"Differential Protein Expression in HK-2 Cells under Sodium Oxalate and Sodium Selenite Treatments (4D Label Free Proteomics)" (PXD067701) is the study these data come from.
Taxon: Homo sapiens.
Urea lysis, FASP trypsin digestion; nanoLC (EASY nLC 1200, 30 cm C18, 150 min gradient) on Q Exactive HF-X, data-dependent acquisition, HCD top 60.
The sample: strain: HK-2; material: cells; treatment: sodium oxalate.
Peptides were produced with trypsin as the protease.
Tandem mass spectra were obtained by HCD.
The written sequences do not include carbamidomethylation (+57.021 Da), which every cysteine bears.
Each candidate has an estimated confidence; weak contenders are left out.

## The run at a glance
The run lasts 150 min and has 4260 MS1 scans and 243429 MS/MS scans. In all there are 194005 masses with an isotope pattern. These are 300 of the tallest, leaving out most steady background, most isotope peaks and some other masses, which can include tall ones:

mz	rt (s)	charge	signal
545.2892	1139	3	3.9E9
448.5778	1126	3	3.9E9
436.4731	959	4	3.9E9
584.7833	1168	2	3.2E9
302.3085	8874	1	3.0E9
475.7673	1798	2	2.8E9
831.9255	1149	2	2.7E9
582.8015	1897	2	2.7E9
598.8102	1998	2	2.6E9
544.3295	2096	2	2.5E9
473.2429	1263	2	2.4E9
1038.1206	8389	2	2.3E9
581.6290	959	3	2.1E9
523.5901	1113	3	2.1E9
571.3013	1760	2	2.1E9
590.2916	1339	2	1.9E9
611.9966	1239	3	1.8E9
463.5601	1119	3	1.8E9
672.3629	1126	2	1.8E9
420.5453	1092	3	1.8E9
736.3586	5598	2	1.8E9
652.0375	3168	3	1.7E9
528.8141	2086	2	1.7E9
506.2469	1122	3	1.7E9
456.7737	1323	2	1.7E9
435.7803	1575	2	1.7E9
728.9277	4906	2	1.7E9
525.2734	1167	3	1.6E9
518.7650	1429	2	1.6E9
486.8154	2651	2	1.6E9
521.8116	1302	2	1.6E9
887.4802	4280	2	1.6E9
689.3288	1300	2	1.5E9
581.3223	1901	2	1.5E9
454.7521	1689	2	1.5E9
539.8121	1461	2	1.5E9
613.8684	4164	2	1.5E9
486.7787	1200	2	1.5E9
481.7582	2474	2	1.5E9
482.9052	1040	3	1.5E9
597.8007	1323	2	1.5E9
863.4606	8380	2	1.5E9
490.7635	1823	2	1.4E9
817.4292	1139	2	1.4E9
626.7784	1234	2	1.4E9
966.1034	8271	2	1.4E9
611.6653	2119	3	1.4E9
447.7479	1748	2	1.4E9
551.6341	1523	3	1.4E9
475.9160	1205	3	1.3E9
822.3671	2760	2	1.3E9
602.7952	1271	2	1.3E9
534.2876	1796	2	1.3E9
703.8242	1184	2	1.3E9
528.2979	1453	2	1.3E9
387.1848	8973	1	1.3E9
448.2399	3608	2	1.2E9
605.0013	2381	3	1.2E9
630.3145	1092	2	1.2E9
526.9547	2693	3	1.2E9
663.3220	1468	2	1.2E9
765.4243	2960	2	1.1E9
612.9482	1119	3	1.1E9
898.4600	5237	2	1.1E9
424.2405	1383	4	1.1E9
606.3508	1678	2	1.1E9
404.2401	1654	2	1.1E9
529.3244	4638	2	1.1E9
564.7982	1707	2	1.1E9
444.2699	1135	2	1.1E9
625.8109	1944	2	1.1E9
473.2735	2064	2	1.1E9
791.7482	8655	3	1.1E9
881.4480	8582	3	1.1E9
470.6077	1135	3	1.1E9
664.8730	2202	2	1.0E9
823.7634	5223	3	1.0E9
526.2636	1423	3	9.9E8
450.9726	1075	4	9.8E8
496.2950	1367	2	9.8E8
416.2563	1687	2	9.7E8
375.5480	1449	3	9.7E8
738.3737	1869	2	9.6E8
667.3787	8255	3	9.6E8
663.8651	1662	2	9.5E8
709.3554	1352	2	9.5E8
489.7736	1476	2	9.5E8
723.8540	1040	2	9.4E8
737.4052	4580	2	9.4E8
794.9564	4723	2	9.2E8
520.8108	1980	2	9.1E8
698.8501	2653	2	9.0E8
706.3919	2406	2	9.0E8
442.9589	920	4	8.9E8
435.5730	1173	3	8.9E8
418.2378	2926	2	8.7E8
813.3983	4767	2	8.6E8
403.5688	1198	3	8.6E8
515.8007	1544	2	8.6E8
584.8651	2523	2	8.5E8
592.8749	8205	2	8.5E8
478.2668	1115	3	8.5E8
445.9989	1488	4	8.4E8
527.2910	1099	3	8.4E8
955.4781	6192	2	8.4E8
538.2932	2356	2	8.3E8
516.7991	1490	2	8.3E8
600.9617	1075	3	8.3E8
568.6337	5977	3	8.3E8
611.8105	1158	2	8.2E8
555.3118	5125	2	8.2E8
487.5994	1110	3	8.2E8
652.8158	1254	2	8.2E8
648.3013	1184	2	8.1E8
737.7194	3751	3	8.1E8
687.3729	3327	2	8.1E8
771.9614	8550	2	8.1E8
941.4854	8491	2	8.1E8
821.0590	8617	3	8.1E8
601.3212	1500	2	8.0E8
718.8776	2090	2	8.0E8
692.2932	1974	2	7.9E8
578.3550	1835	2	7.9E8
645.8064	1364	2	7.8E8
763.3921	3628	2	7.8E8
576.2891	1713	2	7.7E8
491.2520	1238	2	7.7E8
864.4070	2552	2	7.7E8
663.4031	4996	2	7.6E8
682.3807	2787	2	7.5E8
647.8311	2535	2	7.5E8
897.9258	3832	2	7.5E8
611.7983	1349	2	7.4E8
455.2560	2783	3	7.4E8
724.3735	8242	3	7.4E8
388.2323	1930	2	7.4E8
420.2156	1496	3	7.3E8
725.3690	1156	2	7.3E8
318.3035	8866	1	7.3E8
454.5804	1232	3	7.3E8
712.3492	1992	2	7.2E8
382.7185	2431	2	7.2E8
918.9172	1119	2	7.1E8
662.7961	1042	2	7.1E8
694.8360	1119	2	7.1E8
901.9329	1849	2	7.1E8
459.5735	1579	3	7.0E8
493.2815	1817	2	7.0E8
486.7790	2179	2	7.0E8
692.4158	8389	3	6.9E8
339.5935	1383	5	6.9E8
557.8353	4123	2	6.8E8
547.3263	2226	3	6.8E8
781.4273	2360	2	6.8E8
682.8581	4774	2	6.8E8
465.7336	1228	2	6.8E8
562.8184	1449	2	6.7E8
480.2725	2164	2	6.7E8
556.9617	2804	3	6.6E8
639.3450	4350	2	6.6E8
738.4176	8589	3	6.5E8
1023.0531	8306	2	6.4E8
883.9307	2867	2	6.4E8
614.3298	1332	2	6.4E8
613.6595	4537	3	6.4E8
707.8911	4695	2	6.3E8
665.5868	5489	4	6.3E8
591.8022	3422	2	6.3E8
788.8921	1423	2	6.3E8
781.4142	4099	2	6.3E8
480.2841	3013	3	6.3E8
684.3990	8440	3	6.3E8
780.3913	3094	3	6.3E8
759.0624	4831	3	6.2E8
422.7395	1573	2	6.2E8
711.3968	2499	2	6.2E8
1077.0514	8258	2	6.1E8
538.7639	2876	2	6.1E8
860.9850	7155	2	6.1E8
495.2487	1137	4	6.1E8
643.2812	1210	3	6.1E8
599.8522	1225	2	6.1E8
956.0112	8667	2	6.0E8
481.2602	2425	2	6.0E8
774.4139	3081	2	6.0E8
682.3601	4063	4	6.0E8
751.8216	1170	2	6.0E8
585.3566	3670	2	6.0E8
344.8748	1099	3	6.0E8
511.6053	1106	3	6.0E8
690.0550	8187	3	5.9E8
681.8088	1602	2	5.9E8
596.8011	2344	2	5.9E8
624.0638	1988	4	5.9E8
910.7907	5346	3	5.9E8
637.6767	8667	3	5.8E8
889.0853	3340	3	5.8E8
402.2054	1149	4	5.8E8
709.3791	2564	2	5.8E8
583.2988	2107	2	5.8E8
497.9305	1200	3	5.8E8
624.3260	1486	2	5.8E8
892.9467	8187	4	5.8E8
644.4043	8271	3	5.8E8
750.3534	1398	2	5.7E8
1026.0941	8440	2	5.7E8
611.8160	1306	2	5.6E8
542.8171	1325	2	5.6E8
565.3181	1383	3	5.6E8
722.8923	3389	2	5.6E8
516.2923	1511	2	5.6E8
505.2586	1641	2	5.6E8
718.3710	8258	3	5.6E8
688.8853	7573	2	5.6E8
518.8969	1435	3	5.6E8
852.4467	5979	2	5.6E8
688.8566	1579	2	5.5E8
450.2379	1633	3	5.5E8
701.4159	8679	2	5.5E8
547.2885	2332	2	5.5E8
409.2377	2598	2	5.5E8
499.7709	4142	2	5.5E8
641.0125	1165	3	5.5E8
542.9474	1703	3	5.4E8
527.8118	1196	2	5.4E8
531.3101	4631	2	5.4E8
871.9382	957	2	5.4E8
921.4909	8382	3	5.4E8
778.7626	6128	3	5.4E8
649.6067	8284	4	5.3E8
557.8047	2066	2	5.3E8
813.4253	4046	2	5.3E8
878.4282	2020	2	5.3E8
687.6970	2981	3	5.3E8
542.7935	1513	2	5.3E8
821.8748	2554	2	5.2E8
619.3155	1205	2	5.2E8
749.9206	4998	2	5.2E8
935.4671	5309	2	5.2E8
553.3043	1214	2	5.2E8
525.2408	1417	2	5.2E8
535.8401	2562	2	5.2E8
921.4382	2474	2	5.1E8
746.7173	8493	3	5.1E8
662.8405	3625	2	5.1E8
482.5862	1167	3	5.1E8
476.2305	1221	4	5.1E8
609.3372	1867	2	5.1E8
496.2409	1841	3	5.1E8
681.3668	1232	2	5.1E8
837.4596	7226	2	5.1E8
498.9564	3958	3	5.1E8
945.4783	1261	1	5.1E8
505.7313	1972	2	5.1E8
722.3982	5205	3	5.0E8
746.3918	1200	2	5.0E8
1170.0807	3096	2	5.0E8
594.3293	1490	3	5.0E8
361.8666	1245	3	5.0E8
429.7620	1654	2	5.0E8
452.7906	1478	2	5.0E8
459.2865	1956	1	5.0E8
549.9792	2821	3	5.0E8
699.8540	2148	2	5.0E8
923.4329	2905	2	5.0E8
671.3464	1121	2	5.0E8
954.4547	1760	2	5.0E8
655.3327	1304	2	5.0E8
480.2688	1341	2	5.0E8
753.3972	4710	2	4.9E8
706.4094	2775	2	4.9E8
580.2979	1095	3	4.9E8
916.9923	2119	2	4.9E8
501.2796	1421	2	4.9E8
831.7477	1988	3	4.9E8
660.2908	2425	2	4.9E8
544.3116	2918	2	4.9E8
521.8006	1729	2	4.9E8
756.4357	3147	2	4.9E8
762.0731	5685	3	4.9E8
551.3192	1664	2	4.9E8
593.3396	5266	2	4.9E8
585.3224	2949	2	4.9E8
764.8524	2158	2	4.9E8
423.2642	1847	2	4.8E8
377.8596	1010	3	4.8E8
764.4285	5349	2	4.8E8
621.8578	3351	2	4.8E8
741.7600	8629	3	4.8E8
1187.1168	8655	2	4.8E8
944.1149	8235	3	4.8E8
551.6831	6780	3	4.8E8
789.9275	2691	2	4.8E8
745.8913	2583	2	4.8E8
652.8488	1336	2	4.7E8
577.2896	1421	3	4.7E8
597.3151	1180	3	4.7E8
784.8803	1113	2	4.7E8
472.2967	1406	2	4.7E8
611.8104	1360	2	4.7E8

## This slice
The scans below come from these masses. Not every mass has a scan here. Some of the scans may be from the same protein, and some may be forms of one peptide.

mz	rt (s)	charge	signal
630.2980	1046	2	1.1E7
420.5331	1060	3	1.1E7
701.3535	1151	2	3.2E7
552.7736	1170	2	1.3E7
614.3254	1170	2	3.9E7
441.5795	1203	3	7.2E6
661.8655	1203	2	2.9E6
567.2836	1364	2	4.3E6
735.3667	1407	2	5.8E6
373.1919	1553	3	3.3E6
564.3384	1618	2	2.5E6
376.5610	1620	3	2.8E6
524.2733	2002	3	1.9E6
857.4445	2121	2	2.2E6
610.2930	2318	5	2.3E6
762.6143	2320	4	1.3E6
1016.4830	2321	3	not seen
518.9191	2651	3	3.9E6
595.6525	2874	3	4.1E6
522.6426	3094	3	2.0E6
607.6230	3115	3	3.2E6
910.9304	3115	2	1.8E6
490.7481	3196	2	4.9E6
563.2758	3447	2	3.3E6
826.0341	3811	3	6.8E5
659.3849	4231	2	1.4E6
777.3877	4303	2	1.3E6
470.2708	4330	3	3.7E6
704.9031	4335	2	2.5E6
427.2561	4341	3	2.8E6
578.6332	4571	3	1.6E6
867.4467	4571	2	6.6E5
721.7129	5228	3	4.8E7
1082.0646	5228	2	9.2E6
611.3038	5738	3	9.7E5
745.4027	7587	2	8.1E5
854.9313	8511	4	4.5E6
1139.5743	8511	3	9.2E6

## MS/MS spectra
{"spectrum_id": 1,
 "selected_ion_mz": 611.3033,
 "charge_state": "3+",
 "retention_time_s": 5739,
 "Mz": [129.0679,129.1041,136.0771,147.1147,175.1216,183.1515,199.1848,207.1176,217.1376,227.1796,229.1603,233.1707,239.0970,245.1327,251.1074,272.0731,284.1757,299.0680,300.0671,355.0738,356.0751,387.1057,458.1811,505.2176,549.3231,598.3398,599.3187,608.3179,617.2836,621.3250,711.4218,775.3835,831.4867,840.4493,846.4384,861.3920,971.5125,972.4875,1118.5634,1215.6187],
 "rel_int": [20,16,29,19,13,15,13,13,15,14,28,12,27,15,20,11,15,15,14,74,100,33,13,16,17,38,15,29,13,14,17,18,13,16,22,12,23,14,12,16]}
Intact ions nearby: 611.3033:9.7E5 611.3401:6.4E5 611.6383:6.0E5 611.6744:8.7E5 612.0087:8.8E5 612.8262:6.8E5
Ion assignments: y1 +K 147.11; y2 +H 284.18; y6 598.34; y7 +I 711.42; y8 +E 840.45; y9 +M 971.51; y10 +F 1118.56; y11 +P 1215.62; y11++ 608.32; b7 861.39; y1-H2O 129.10; y11-H2O++ 599.32; b2-H2O 272.07; b3-H2O 387.11; PFME internal 505.22
Shortlist:
  ECDVLPFMEIGSVAHK: very high

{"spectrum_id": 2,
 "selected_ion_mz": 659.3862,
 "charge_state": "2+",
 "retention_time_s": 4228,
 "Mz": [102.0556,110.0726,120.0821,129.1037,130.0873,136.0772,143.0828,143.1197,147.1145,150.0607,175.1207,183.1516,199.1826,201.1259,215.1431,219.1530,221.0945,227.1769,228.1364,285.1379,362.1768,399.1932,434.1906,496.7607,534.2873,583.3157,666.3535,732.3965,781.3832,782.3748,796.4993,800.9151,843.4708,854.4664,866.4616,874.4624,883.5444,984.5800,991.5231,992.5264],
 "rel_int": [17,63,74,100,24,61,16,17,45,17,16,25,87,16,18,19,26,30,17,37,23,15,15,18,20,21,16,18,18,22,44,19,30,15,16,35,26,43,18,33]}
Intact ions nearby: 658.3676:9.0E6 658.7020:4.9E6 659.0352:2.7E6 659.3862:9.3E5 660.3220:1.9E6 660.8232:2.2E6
Ion assignments: y1 +K 147.11; y8 796.50; y9 +S 883.54; y10 +T 984.58; b2 +YG 221.09; b7 732.40; y1-H2O 129.10; y1-NH3 130.09; imm Y 136.08
Shortlist:
  YGITSPISLAAPK: moderate

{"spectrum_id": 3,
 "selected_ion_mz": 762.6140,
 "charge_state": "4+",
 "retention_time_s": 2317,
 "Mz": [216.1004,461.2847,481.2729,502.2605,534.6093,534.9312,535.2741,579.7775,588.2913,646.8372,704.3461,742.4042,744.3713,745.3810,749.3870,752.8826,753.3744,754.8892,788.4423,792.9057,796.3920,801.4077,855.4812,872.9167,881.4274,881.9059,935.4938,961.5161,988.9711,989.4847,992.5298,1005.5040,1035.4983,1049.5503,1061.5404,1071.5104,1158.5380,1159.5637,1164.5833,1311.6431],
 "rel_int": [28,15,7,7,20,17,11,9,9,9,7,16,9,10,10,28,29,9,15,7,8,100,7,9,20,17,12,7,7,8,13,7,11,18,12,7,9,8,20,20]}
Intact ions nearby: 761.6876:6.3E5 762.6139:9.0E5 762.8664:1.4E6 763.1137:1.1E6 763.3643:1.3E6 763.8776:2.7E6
Ion assignments: y6 742.40; y7 +I 855.48; y8 +H 992.53; y10++ +YH 646.84; y11++ +D 704.35; y12++ +P 752.88; y12+++ 502.26; y13++ +P 801.41; y13+++ 534.61; y14++ +C 881.43; y16++ +SQ 988.97; b10 1071.51; b11 +S 1158.54; b11++ 579.78; y12-NH3++ 744.37; y13-NH3++ 792.91; y14-NH3++ 872.92; SQ internal 216.10
Shortlist:
  GAPETLHSMFSQCPPDYHHIHTEISR: high

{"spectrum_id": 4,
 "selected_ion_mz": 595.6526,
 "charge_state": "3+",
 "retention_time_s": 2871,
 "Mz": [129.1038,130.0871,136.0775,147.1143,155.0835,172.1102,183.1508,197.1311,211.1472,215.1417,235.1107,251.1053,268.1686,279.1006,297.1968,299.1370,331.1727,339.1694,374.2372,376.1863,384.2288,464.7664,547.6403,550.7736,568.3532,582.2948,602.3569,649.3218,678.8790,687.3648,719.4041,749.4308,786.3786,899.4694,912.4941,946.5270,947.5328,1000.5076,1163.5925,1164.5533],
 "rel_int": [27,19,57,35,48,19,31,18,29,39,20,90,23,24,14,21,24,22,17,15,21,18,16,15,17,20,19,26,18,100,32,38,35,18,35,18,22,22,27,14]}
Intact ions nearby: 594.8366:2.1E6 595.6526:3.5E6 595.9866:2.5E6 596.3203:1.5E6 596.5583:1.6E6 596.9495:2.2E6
Ion assignments: y1 +K 147.11; y3 +ND 376.19; y6 +SSV 649.32; y7 +H 786.38; y8 +L 899.47; y9 +T 1000.51; y10 +Y 1163.59; y10++ 582.29; y12++ +PL 687.36; b4 299.14; y1-H2O 129.10; y1-NH3 130.09; PGL internal 268.17; imm Y 136.08
Shortlist:
  SGPGLPLYTLHSSVNDK: very high

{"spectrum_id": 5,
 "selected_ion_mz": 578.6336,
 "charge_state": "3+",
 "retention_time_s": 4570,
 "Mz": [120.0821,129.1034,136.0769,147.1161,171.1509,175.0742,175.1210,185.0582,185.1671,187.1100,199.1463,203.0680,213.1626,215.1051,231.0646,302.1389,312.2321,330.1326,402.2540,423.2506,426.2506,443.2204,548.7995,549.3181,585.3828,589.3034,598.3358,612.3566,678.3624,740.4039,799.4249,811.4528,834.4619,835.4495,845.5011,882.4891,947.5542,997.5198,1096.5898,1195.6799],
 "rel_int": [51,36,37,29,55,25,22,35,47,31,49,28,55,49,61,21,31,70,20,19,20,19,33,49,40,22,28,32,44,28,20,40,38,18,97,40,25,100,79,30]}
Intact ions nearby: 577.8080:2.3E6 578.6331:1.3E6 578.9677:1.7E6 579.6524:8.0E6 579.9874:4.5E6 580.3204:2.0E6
Ion assignments: y1 +R 175.12; y3 +LN 402.25; y4 +F 549.32; y5 +E 678.36; y7 +GV 834.46; b2 +DS 203.07; b2-H2O 185.06; a2 175.07; imm F 120.08
Shortlist:
  DSQAFHTIGVEFLNR: high

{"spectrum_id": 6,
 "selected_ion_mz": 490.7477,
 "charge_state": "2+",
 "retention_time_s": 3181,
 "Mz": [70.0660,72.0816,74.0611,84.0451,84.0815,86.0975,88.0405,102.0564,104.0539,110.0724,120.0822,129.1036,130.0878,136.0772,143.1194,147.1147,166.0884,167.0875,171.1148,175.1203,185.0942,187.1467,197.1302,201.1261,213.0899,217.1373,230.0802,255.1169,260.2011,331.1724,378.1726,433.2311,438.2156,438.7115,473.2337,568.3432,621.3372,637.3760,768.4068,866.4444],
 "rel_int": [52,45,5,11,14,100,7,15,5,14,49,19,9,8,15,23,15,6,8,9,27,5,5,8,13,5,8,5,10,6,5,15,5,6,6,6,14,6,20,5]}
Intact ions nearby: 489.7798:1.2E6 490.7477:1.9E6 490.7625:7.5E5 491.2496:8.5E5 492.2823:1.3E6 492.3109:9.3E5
Ion assignments: y1 +K 147.11; y2 +L 260.20; y5 +ETM 621.34; y6 +F 768.41; y7++ +P 433.23; b2 +DP 213.09; y1-H2O 129.10; y1-NH3 130.09; a1 88.04; a2 185.09; FET internal 378.17; imm P 70.07; imm T 74.06; imm E-H2O 84.05; imm K-NH3 84.08; imm L/I 86.10; imm E 102.06; imm M 104.05; imm F 120.08
Shortlist:
  DPFETMLK: very high

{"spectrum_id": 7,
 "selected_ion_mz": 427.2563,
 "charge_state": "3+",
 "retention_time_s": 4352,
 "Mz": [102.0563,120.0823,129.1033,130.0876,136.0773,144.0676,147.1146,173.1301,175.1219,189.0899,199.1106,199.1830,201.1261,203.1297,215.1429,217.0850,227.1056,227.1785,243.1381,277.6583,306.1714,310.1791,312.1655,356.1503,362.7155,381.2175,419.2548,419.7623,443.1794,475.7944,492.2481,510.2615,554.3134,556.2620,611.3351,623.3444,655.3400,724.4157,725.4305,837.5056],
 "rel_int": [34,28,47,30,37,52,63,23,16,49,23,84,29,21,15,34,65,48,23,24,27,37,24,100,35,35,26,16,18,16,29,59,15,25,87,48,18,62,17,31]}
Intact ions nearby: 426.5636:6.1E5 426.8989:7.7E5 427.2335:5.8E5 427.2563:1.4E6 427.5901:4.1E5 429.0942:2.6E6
Ion assignments: y1 +R 175.12; y4 +HLE 554.31; y4++ 277.66; y5 +G 611.34; y5++ 306.17; y6 +I 724.42; y6++ 362.72; y7 +L 837.51; y7++ 419.25; y8++ +L 475.79; b2 +DT 217.09; b3-H2O 312.17; a2 189.09; imm E 102.06
Shortlist:
  DTLLLIGHLER: very high

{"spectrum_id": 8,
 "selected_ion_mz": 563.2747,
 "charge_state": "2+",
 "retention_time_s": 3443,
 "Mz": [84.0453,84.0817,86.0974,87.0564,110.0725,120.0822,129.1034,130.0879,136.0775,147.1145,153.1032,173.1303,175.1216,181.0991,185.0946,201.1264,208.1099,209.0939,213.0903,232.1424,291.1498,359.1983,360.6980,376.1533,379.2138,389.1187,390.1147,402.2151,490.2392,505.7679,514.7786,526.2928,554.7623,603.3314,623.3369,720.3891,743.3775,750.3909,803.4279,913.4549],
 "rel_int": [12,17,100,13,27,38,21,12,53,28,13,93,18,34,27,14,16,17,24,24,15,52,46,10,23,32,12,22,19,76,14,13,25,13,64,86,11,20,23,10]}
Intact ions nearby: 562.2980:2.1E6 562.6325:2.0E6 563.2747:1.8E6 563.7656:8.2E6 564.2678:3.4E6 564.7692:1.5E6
Ion assignments: y1 +K 147.11; y3 +PD 359.20; y4 +M 490.24; y5 +I 603.33; y6 +F 750.39; y7 +Y 913.45; y8++ +P 505.77; b2 +DP 213.09; b3 +Y 376.15; y1-H2O 129.10; y1-NH3 130.09; a2 185.09; parent-NH3++ 554.76; imm K-NH3 84.08; imm L/I 86.10; imm F 120.08; imm Y 136.08
Shortlist:
  DPYFIMPDK: very high

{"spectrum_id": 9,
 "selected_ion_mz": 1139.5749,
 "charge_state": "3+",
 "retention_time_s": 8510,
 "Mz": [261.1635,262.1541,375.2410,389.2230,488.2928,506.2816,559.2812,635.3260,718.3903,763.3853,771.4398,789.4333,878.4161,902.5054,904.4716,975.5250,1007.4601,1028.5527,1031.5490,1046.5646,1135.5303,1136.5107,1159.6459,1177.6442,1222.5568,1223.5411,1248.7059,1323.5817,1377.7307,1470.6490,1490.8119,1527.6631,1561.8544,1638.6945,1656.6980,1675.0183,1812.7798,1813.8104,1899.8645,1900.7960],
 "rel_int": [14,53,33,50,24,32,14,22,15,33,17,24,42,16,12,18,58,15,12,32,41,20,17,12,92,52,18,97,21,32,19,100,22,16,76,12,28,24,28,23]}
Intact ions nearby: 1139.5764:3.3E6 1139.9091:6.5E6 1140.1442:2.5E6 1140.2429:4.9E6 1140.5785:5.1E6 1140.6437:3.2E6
Ion assignments: y2 +SR 262.15; y3 +L 375.24; y4 +M 506.28; y5 +E 635.33; y6 +Q 763.39; y7 +D 878.42; y8 +E 1007.46; y9 +Q 1135.53; y10 +S 1222.56; y11 +T 1323.58; y12 +F 1470.65; y17 1899.86; b2 +LF 261.16; b3 +Q 389.22; b4 +V 488.29; b9 975.53; b10 +A 1046.56; b11 +L 1159.65; b7-H2O 771.44; b10-H2O 1028.55
Shortlist:
  LFQVSTLDAALSGTLSGVEGFTSQEDQEMLSR: very high

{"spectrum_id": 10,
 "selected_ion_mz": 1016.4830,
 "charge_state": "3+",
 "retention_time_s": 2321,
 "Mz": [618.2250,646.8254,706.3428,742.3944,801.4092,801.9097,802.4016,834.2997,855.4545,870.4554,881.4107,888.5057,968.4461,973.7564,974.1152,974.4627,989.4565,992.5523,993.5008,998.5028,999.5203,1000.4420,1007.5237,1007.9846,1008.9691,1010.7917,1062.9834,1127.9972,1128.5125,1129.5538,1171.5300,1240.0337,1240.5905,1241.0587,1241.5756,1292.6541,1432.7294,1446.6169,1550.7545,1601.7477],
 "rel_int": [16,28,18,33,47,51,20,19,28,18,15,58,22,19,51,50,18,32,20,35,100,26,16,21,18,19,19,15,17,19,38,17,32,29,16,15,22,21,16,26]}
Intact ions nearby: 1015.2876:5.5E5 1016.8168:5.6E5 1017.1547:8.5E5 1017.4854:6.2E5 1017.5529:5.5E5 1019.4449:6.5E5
The same neutral mass as scan 3, at another charge and at about the same time. Recurring here: that scan's y6, y10++, y13++ and y14++.
Ion assignments: y6 742.39; y7 +I 855.45; y10 +YHH 1292.65; y10++ 646.83; y13++ +PPD 801.41; y14++ +C 881.41; y18++ 1128.00; y19++ +S 1171.53; y20++ +H 1240.03; b7 706.34; b13 1446.62; parent-NH3+++ 1010.79; y13++ 13C 801.91
Shortlist:
  GAPETLHSMFSQCPPDYHHIHTEISR: high

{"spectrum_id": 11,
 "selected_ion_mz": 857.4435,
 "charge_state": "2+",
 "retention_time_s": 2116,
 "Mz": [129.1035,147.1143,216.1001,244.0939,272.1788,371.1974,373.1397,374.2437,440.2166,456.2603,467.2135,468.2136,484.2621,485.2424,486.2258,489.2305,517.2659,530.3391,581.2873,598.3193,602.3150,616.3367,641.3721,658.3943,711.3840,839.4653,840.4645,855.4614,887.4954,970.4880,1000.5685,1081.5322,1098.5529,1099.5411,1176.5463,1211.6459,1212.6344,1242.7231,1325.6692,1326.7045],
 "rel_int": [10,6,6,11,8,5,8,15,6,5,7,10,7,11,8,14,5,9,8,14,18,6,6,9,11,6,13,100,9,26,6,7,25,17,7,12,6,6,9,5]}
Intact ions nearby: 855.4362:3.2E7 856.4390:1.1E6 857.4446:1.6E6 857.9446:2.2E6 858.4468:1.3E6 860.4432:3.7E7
Ion assignments: y4 489.23; y5 +L 602.32; y8 +PGV 855.46; y9 +D 970.49; y10 +Q 1098.55; y12 +NL 1325.67; b6 616.34; y10-NH3 1081.53; b4-H2O 371.20; b5-H2O 485.24; b5-NH3 486.23; TN internal 216.10; QD internal 244.09
Shortlist:
  VSTTNLQDPGVLGCPR: high

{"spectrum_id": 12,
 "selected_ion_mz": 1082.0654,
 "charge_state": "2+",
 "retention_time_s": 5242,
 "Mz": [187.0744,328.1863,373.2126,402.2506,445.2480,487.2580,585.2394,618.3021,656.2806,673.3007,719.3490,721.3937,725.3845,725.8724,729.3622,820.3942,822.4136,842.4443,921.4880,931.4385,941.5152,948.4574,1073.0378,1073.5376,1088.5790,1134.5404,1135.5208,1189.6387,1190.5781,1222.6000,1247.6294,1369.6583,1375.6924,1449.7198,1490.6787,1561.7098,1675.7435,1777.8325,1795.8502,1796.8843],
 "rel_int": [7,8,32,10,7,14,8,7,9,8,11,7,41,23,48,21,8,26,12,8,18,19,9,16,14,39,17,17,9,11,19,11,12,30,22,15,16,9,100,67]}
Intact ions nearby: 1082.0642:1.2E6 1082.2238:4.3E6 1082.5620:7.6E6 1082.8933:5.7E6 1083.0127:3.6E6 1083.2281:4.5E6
Ion assignments: parent-H2O++ 1073.04; parent-NH3++ 1073.54
Shortlist:
  REEEEFNTGPLSVLTQSVK: low
  DFAGIQVGKLADLEQEQSSK: very low
More than one sequence is compatible with the scan.

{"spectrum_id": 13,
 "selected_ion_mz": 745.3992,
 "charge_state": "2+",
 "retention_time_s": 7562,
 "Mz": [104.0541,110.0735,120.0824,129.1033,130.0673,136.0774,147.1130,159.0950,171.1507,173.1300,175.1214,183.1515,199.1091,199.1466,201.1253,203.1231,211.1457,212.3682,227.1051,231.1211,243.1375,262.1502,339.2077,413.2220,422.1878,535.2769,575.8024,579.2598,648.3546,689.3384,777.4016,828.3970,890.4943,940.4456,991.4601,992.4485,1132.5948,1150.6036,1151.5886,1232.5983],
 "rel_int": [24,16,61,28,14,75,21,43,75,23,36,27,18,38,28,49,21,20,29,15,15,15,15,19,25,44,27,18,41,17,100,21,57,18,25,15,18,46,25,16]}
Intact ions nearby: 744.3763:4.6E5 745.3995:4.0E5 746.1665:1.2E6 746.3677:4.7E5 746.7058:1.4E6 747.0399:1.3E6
Ion assignments: y1 +R 175.12; y7 940.45; y9 +PL 1150.60; y9++ 575.80; b2 +IP 211.15; y9-H2O 1132.59; a2 183.15; PLQ internal 339.21; imm F 120.08
Shortlist:
  IPEPLQLDFFDR: low

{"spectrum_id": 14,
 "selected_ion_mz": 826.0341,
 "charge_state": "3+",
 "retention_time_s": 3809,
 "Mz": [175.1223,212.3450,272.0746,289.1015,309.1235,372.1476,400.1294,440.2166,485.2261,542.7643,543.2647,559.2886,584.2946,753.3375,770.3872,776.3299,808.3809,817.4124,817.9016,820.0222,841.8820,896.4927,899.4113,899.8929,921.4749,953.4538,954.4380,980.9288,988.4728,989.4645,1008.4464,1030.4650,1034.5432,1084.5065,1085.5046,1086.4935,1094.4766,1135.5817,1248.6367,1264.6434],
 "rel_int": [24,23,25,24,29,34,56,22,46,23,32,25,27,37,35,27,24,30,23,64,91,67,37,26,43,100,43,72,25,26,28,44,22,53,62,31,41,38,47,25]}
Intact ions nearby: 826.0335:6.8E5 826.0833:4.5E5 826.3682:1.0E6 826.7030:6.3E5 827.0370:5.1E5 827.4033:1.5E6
Ion assignments: y1 +R 175.12; y8 953.45; y14++ 841.88; y15++ +D 899.41; y16++ +Y 980.93; y17++ +V 1030.47; y18++ +Q 1094.48; b2 +QC 289.10; y18-H2O++ 1085.50; b2-NH3 272.07; b3-NH3 400.13; parent-H2O+++ 820.02
Shortlist:
  QCQVYDMRPETDPQSMFGMR: high

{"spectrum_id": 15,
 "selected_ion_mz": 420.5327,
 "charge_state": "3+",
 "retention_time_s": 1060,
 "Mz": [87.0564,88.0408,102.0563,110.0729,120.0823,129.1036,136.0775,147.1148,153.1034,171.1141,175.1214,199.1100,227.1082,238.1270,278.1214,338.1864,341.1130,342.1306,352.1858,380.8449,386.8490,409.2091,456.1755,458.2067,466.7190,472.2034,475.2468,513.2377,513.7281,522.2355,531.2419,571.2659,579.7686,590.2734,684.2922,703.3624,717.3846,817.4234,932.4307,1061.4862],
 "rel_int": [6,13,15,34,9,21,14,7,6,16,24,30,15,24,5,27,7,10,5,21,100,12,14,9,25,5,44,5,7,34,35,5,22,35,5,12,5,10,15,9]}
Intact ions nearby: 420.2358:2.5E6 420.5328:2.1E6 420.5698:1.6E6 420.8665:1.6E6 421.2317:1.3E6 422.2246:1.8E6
Ion assignments: y1 +R 175.12; y2 +Y 338.19; y3 +H 475.25; y3++ 238.13; y4 +D 590.27; y5 +L 703.36; y5++ 352.19; y6++ +N 409.21; y7 +D 932.43; y7++ 466.72; y8 +E 1061.49; y8++ 531.24; y9++ +P 579.77; y9+++ 386.85; b2 +TP 199.11; y7-NH3++ 458.21; y8-H2O++ 522.24; a2 171.11; PED internal 342.13; PEDN internal 456.18; PEDNLD internal 684.29; imm N 87.06; imm D 88.04; imm E 102.06; imm H 110.07; imm Y 136.08
Shortlist:
  TPEDNLDHYR: very high

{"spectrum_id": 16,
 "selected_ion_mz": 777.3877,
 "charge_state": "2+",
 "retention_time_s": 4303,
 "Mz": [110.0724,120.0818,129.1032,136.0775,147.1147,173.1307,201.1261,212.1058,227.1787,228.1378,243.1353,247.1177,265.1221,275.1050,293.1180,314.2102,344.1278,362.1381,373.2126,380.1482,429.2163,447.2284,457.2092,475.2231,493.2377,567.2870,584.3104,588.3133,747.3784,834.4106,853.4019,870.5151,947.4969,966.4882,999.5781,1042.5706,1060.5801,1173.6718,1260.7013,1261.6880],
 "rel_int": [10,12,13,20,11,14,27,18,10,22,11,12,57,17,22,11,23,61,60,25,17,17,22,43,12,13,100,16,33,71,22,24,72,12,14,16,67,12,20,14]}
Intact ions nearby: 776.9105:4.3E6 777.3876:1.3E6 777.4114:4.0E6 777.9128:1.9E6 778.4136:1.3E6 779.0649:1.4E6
Ion assignments: y1 +K 147.11; y4 +CVS 493.24; y7 +TVC 853.40; y8 +I 966.49; y1-H2O 129.10; y8-NH3++ 475.22; a2 201.13
Shortlist:
  EVMDLITVCCVSK: moderate
  KSRLSSSSSNDSGNK: very low
More than one sequence is compatible with the scan.

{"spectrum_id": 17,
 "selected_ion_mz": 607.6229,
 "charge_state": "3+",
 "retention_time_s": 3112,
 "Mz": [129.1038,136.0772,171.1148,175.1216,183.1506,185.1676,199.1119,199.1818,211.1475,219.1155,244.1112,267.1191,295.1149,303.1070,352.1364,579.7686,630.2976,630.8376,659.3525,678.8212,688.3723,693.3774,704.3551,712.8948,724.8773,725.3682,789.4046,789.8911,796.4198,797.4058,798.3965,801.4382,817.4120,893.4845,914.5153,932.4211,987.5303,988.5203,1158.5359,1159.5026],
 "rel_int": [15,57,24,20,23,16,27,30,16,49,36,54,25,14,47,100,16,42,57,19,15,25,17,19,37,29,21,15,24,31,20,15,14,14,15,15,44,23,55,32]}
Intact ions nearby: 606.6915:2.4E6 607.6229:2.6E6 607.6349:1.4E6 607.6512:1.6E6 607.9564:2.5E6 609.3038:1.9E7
Ion assignments: y1 +R 175.12; y6 817.41; y9 +PED 1158.54; y9++ 579.77; y10++ +T 630.30; y11++ +P 678.82; b2 +YM 295.11; b3 +G 352.14; a2 267.12; imm Y 136.08
Shortlist:
  YMGLPTPEDNLDHYR: very high

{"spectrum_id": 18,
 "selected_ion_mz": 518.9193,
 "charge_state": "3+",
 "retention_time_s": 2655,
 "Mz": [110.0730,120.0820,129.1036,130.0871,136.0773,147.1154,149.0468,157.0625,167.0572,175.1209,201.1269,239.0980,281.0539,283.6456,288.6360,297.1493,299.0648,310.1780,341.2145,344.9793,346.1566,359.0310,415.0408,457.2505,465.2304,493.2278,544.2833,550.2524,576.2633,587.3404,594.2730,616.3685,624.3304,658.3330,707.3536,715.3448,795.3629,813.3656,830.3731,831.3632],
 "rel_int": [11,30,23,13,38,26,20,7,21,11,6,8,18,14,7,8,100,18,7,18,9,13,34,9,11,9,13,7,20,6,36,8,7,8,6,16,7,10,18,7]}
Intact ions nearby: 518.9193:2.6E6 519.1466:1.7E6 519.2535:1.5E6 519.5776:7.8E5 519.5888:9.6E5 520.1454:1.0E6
Ion assignments: y1 +K 147.12; y2 +Y 310.18; y3 +F 457.25; y4 +S 544.28; y5 +N 658.33; y6 +G 715.34; y7 +D 830.37; y1-H2O 129.10; y1-NH3 130.09; b3-H2O 346.16; b4-H2O 493.23; b5-H2O 594.27; b6-H2O 707.35; imm H 110.07; imm F 120.08; imm Y 136.08
Shortlist:
  EPHFTLDGNSFYK: very high

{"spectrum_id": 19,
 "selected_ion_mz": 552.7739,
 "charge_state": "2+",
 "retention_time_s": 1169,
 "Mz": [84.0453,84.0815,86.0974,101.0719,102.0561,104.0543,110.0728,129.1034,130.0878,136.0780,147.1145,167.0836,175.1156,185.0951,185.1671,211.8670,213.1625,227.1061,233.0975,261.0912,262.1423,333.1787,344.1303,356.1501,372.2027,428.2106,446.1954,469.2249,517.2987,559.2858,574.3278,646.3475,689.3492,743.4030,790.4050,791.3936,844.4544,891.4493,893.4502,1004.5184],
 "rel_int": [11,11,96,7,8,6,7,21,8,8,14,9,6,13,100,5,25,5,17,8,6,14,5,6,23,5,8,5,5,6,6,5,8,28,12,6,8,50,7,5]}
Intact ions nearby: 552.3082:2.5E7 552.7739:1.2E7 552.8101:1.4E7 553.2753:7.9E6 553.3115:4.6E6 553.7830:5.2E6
Ion assignments: y1 +K 147.11; y4 +ELQ 517.30; y5 +E 646.35; y6 +P 743.40; y6++ 372.20; y7 +T 844.45; b2 +EM 261.09; y1-H2O 129.10; y1-NH3 130.09; b3-H2O 344.13; a1 102.06; a2 233.10; PEE internal 356.15; imm E-H2O 84.05; imm K-NH3 84.08; imm L/I 86.10; imm Q 101.07; imm M 104.05
Shortlist:
  EMTPEELQK: very high

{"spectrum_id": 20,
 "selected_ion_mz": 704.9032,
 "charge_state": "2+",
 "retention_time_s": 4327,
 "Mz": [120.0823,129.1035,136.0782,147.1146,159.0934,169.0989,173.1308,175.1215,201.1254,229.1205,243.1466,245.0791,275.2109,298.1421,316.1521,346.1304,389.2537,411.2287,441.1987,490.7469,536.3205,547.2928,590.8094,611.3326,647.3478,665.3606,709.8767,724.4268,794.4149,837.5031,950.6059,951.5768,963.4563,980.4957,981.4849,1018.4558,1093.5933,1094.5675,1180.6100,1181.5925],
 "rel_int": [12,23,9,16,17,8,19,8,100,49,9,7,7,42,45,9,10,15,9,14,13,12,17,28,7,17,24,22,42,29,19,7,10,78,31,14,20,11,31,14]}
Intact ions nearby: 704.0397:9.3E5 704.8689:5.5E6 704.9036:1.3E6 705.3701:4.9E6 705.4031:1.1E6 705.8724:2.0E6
Against scan 7, the neutral mass is about 129.04 Da heavier. The peaks in common include scan 7's y1, y5 and y7. Moved by the same mass: that scan's b2 to 346.13 (b3 here).
Ion assignments: y1 +R 175.12; y5 611.33; y7 +LI 837.50; b2 +ED 245.08; b3 +T 346.13; b4-H2O 441.20
Shortlist:
  EDTLLLIGHLER: high

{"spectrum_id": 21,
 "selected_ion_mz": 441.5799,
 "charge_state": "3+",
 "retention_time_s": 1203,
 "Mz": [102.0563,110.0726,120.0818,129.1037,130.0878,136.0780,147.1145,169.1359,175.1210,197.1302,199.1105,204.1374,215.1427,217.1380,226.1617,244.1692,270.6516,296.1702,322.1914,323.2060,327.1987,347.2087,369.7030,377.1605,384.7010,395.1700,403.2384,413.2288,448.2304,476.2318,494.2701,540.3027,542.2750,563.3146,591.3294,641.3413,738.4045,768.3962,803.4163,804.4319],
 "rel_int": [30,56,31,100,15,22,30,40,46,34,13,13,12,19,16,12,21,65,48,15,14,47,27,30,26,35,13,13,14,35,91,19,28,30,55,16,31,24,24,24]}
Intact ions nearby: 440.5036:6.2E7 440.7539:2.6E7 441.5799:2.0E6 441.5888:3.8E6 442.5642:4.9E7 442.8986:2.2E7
Ion assignments: y1 +R 175.12; y3 +TH 413.23; y4 +E 542.28; y5 +V 641.34; y6 +P 738.40; y6++ 369.70; b2 +TP 199.11; imm E 102.06; imm H 110.07
Shortlist:
  TPVSSIPVETHR: high

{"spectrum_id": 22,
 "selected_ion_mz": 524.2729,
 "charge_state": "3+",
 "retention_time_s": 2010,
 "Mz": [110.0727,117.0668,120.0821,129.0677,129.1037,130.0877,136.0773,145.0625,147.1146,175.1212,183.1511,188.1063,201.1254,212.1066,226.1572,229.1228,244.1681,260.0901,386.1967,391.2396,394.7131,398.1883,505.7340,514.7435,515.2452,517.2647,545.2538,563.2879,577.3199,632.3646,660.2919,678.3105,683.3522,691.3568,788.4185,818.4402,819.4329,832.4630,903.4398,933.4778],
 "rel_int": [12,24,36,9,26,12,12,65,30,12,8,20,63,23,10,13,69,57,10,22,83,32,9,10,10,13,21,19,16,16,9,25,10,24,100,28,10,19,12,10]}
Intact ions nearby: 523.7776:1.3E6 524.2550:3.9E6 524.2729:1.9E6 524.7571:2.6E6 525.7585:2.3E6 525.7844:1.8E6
Ion assignments: y1 +R 175.12; y5 563.29; y6 +D 678.31; b6 683.35; y6-H2O 660.29; imm H 110.07; imm F 120.08
Shortlist:
  TPVHFTPLDSSVDR: moderate

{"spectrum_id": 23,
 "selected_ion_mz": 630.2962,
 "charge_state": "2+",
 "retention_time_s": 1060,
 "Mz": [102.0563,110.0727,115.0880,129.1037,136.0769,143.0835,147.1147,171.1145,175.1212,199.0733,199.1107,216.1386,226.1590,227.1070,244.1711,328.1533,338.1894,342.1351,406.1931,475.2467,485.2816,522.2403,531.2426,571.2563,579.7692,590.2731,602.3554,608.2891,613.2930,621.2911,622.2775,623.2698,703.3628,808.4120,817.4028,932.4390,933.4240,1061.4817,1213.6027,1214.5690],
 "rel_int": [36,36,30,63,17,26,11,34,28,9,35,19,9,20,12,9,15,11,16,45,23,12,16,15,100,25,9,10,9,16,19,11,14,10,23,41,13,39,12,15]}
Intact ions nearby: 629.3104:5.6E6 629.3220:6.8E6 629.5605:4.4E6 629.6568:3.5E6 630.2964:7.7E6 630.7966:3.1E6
Same neutral mass as scan 15, in a different charge state and at about the same time. Shared peaks include that scan's y2, y3, y4, y5, y7, y8, y8++ and y9++.
Ion assignments: y1 +R 175.12; y2 +Y 338.19; y3 +H 475.25; y4 +D 590.27; y5 +L 703.36; y6 +N 817.40; y7 +D 932.44; y8 +E 1061.48; y8++ 531.24; y9++ +P 579.77; b2 +TP 199.11; b3 +E 328.15; y8-H2O++ 522.24; y9-NH3++ 571.26; a2 171.11; parent-H2O++ 621.29; PE internal 227.11; PED internal 342.14; imm E 102.06; imm H 110.07; imm Y 136.08
Shortlist:
  TPEDNLDHYR: very high

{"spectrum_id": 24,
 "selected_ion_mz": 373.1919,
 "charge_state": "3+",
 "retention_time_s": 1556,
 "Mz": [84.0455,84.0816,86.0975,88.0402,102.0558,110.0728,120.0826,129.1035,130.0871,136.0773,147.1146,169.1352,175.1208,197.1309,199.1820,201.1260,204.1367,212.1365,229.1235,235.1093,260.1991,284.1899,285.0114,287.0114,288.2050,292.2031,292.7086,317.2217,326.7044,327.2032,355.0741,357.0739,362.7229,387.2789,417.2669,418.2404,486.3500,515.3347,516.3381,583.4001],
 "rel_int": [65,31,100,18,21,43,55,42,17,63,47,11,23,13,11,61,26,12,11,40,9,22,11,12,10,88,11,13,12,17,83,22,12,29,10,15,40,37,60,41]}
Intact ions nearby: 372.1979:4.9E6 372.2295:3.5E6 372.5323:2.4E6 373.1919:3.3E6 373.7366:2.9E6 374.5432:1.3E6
Ion assignments: y1 +K 147.11; y2 +G 204.14; y3 +L 317.22; y5++ +HI 284.19; y1-H2O 129.10; y1-NH3 130.09; a1 102.06; imm E-H2O 84.05; imm K-NH3 84.08; imm L/I 86.10; imm H 110.07; imm F 120.08
Shortlist:
  ENCFHILGK: low

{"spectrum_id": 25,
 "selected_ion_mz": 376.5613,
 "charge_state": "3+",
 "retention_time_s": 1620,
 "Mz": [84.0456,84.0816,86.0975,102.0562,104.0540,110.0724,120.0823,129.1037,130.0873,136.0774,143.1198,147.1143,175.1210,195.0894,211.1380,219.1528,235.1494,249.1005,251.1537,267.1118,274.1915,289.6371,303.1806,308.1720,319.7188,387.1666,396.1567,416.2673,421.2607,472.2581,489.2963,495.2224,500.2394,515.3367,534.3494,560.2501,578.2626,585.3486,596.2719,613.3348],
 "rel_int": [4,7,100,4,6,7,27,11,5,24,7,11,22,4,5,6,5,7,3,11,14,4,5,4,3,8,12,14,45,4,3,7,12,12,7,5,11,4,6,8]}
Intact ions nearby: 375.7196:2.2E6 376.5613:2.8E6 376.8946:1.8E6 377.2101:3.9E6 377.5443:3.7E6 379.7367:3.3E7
Ion assignments: y1 +R 175.12; y2 +Q 303.18; y3 +L 416.27; y4 +V 515.34; b3 +DRD 387.17; b5 +II 613.33; imm Q-NH3 84.05; imm L/I 86.10
Shortlist:
  DRDIIVLQR: very high

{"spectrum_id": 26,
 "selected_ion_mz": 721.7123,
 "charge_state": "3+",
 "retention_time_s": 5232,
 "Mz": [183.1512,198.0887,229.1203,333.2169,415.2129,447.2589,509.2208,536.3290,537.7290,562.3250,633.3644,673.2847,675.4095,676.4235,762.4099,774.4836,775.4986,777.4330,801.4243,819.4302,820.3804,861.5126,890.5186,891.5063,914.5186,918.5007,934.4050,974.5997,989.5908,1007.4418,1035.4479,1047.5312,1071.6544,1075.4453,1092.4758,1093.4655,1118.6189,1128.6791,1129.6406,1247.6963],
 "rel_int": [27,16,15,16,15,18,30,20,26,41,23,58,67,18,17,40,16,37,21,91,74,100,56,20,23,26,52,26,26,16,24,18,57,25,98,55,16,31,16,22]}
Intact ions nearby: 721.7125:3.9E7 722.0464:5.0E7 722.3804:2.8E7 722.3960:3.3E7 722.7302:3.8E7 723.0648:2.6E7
Ion assignments: y3 +SVK 333.22; y5 +TQ 562.33; y6 +L 675.41; y7 +V 774.48; y8 +S 861.51; y9 +L 974.60; y10 +P 1071.65; y10++ 536.33; y11 +G 1128.68; b5 673.28; b7 +FN 934.41; b8 +T 1035.45; b9 +G 1092.48; b8-H2O++ 509.22; b9-NH3 1075.45; b9-H2O++ 537.73
Shortlist:
  REEEEFNTGPLSVLTQSVK: very high

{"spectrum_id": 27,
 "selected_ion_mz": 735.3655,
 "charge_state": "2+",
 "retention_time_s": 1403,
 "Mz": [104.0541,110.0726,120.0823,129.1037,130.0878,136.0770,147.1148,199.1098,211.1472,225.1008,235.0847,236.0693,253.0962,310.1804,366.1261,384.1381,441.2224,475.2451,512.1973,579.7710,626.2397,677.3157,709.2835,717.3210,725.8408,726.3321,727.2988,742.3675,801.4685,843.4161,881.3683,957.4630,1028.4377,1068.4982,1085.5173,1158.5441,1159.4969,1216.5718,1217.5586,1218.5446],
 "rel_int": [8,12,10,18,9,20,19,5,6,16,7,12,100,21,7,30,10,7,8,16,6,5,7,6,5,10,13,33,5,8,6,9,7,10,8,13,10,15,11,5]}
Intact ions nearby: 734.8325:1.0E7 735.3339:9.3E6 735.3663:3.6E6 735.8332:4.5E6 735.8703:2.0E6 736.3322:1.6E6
Ion assignments: y3 +HYR 475.25; y9++ 579.77; b2 +LP 211.15; imm H 110.07; imm Y 136.08
Shortlist:
  LPTPEDNLDHYR: very low

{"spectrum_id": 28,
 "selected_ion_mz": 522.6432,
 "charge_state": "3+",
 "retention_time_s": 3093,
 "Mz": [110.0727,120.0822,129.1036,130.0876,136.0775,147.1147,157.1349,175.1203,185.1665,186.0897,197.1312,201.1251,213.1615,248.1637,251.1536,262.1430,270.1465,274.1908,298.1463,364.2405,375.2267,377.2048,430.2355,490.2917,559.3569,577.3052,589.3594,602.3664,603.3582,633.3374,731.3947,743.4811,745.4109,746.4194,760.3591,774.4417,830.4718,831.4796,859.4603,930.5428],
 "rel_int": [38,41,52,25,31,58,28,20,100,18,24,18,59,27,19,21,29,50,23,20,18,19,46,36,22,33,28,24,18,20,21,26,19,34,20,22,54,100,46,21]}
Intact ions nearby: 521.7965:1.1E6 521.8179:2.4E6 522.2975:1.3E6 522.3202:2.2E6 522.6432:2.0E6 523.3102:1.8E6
Ion assignments: y1 +K 147.11; y2 +T 248.16; y3 +E 377.20; y4 +I 490.29; y5 +V 589.36; y7 +GQ 774.44; b2 +LH 251.15; b3 +L 364.24; y1-H2O 129.10; y1-NH3 130.09; b8-H2O 831.48; imm H 110.07
Shortlist:
  LHLLSVEGQVIETK: very high

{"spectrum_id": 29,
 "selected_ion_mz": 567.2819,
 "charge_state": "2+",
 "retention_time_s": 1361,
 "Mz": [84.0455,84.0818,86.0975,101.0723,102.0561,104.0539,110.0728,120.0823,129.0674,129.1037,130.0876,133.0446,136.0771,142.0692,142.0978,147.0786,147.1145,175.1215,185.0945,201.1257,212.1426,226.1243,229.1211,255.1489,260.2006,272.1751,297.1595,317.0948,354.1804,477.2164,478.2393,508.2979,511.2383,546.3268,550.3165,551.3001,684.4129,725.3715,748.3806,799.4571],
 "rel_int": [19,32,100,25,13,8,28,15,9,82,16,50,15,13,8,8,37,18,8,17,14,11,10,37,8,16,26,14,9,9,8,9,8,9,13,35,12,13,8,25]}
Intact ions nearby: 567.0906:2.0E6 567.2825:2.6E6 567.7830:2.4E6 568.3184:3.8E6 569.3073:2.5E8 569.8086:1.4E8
Ion assignments: y1 +K 147.11; y2 +I 260.20; y6 799.46; y1-H2O 129.10; y1-NH3 130.09; b3-H2O 317.09; a2 147.08; imm Q-NH3 84.05; imm K-NH3 84.08; imm L/I 86.10; imm Q 101.07; imm C(cam) 133.04
Shortlist:
  SSCPQQWIK: low

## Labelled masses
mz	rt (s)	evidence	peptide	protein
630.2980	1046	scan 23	TPEDNLDHYR	DPP4
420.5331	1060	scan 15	TPEDNLDHYR	DPP4
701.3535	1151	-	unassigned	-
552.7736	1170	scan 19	EMTPEELQK	SNRPD2
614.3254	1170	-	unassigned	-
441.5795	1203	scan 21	TPVSSIPVETHR	ATP13A1
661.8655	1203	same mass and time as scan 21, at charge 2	TPVSSIPVETHR	ATP13A1
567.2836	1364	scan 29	SSCPQQWIK (uncertain)	COA6, if the peptide is right
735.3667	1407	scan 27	LPTPEDNLDHYR (only a guess)	DPP4, if the peptide is right
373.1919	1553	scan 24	ENCFHILGK (uncertain)	XPO5, if the peptide is right
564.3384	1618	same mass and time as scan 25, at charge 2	DRDIIVLQR	NOSIP
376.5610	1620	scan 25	DRDIIVLQR	NOSIP
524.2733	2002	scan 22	TPVHFTPLDSSVDR (uncertain)	NOSIP, if the peptide is right
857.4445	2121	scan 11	VSTTNLQDPGVLGCPR	NUP205
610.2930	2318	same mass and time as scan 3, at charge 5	GAPETLHSMFSQCPPDYHHIHTEISR	ATP13A1
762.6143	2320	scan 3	GAPETLHSMFSQCPPDYHHIHTEISR	ATP13A1
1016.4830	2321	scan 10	GAPETLHSMFSQCPPDYHHIHTEISR	ATP13A1
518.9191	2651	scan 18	EPHFTLDGNSFYK	DPP4
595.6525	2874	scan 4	SGPGLPLYTLHSSVNDK	DPP4
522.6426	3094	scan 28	LHLLSVEGQVIETK	CYP20A1
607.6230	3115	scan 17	YMGLPTPEDNLDHYR	DPP4
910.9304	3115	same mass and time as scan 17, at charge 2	YMGLPTPEDNLDHYR	DPP4
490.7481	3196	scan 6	DPFETMLK	CYP20A1
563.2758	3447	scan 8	DPYFIMPDK	MCM5
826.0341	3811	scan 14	QCQVYDMRPETDPQSMFGMR	NUP205
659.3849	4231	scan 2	YGITSPISLAAPK (uncertain)	PAPOLA, if the peptide is right
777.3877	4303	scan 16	EVMDLITVCCVSK (uncertain)	XPO5, if the peptide is right
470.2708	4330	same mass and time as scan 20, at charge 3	EDTLLLIGHLER	NUP205
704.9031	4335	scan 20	EDTLLLIGHLER	NUP205
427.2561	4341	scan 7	DTLLLIGHLER	NUP205
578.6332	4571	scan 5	DSQAFHTIGVEFLNR	RAB9B
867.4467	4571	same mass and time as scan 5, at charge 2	DSQAFHTIGVEFLNR	RAB9B
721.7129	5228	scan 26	REEEEFNTGPLSVLTQSVK	SNRPD2
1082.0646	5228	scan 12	REEEEFNTGPLSVLTQSVK (uncertain)	SNRPD2, if the peptide is right
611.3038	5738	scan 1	ECDVLPFMEIGSVAHK	WLS
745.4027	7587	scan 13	IPEPLQLDFFDR (uncertain)	NUP205, if the peptide is right
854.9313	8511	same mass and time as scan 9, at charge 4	LFQVSTLDAALSGTLSGVEGFTSQEDQEMLSR	MCM5
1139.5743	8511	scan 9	LFQVSTLDAALSGTLSGVEGFTSQEDQEMLSR	MCM5

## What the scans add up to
- Scans 3, 10 and 21: 2 peptides of Endoplasmic reticulum transmembrane helix translocase (ATP13A1, Q9HD20). These scans cover residues 558-569 and 655-680 of its 1204 residues.
- Scans 4, 15, 17, 18 and 23: 4 peptides of Dipeptidyl peptidase 4 (DPP4, P27487). These scans cover residues 361-373, 473-489 and 670-684 of its 766 residues. Scan 27 may belong here too.
- Scans 6 and 28: 2 peptides of Cytochrome P450 20A1 (CYP20A1, Q6UW02). These scans cover residues 98-105 and 430-443 of its 462 residues.
- Scans 7, 11, 14 and 20: 4 peptides of Nuclear pore complex protein Nup205 (NUP205, Q92621). These scans cover residues 244-255, 1015-1030 and 1584-1603 of its 2012 residues. Scan 13 may belong here too.
- Scans 8 and 9: 2 peptides of DNA replication licensing factor MCM5 (MCM5, P33992). These scans cover residues 210-218 and 643-674 of its 734 residues.
- Scans 19 and 26: 2 peptides of Small nuclear ribonucleoprotein Sm D2 (SNRPD2, P62316). These scans cover residues 10-37 of its 118 residues. Scan 12 may belong here too.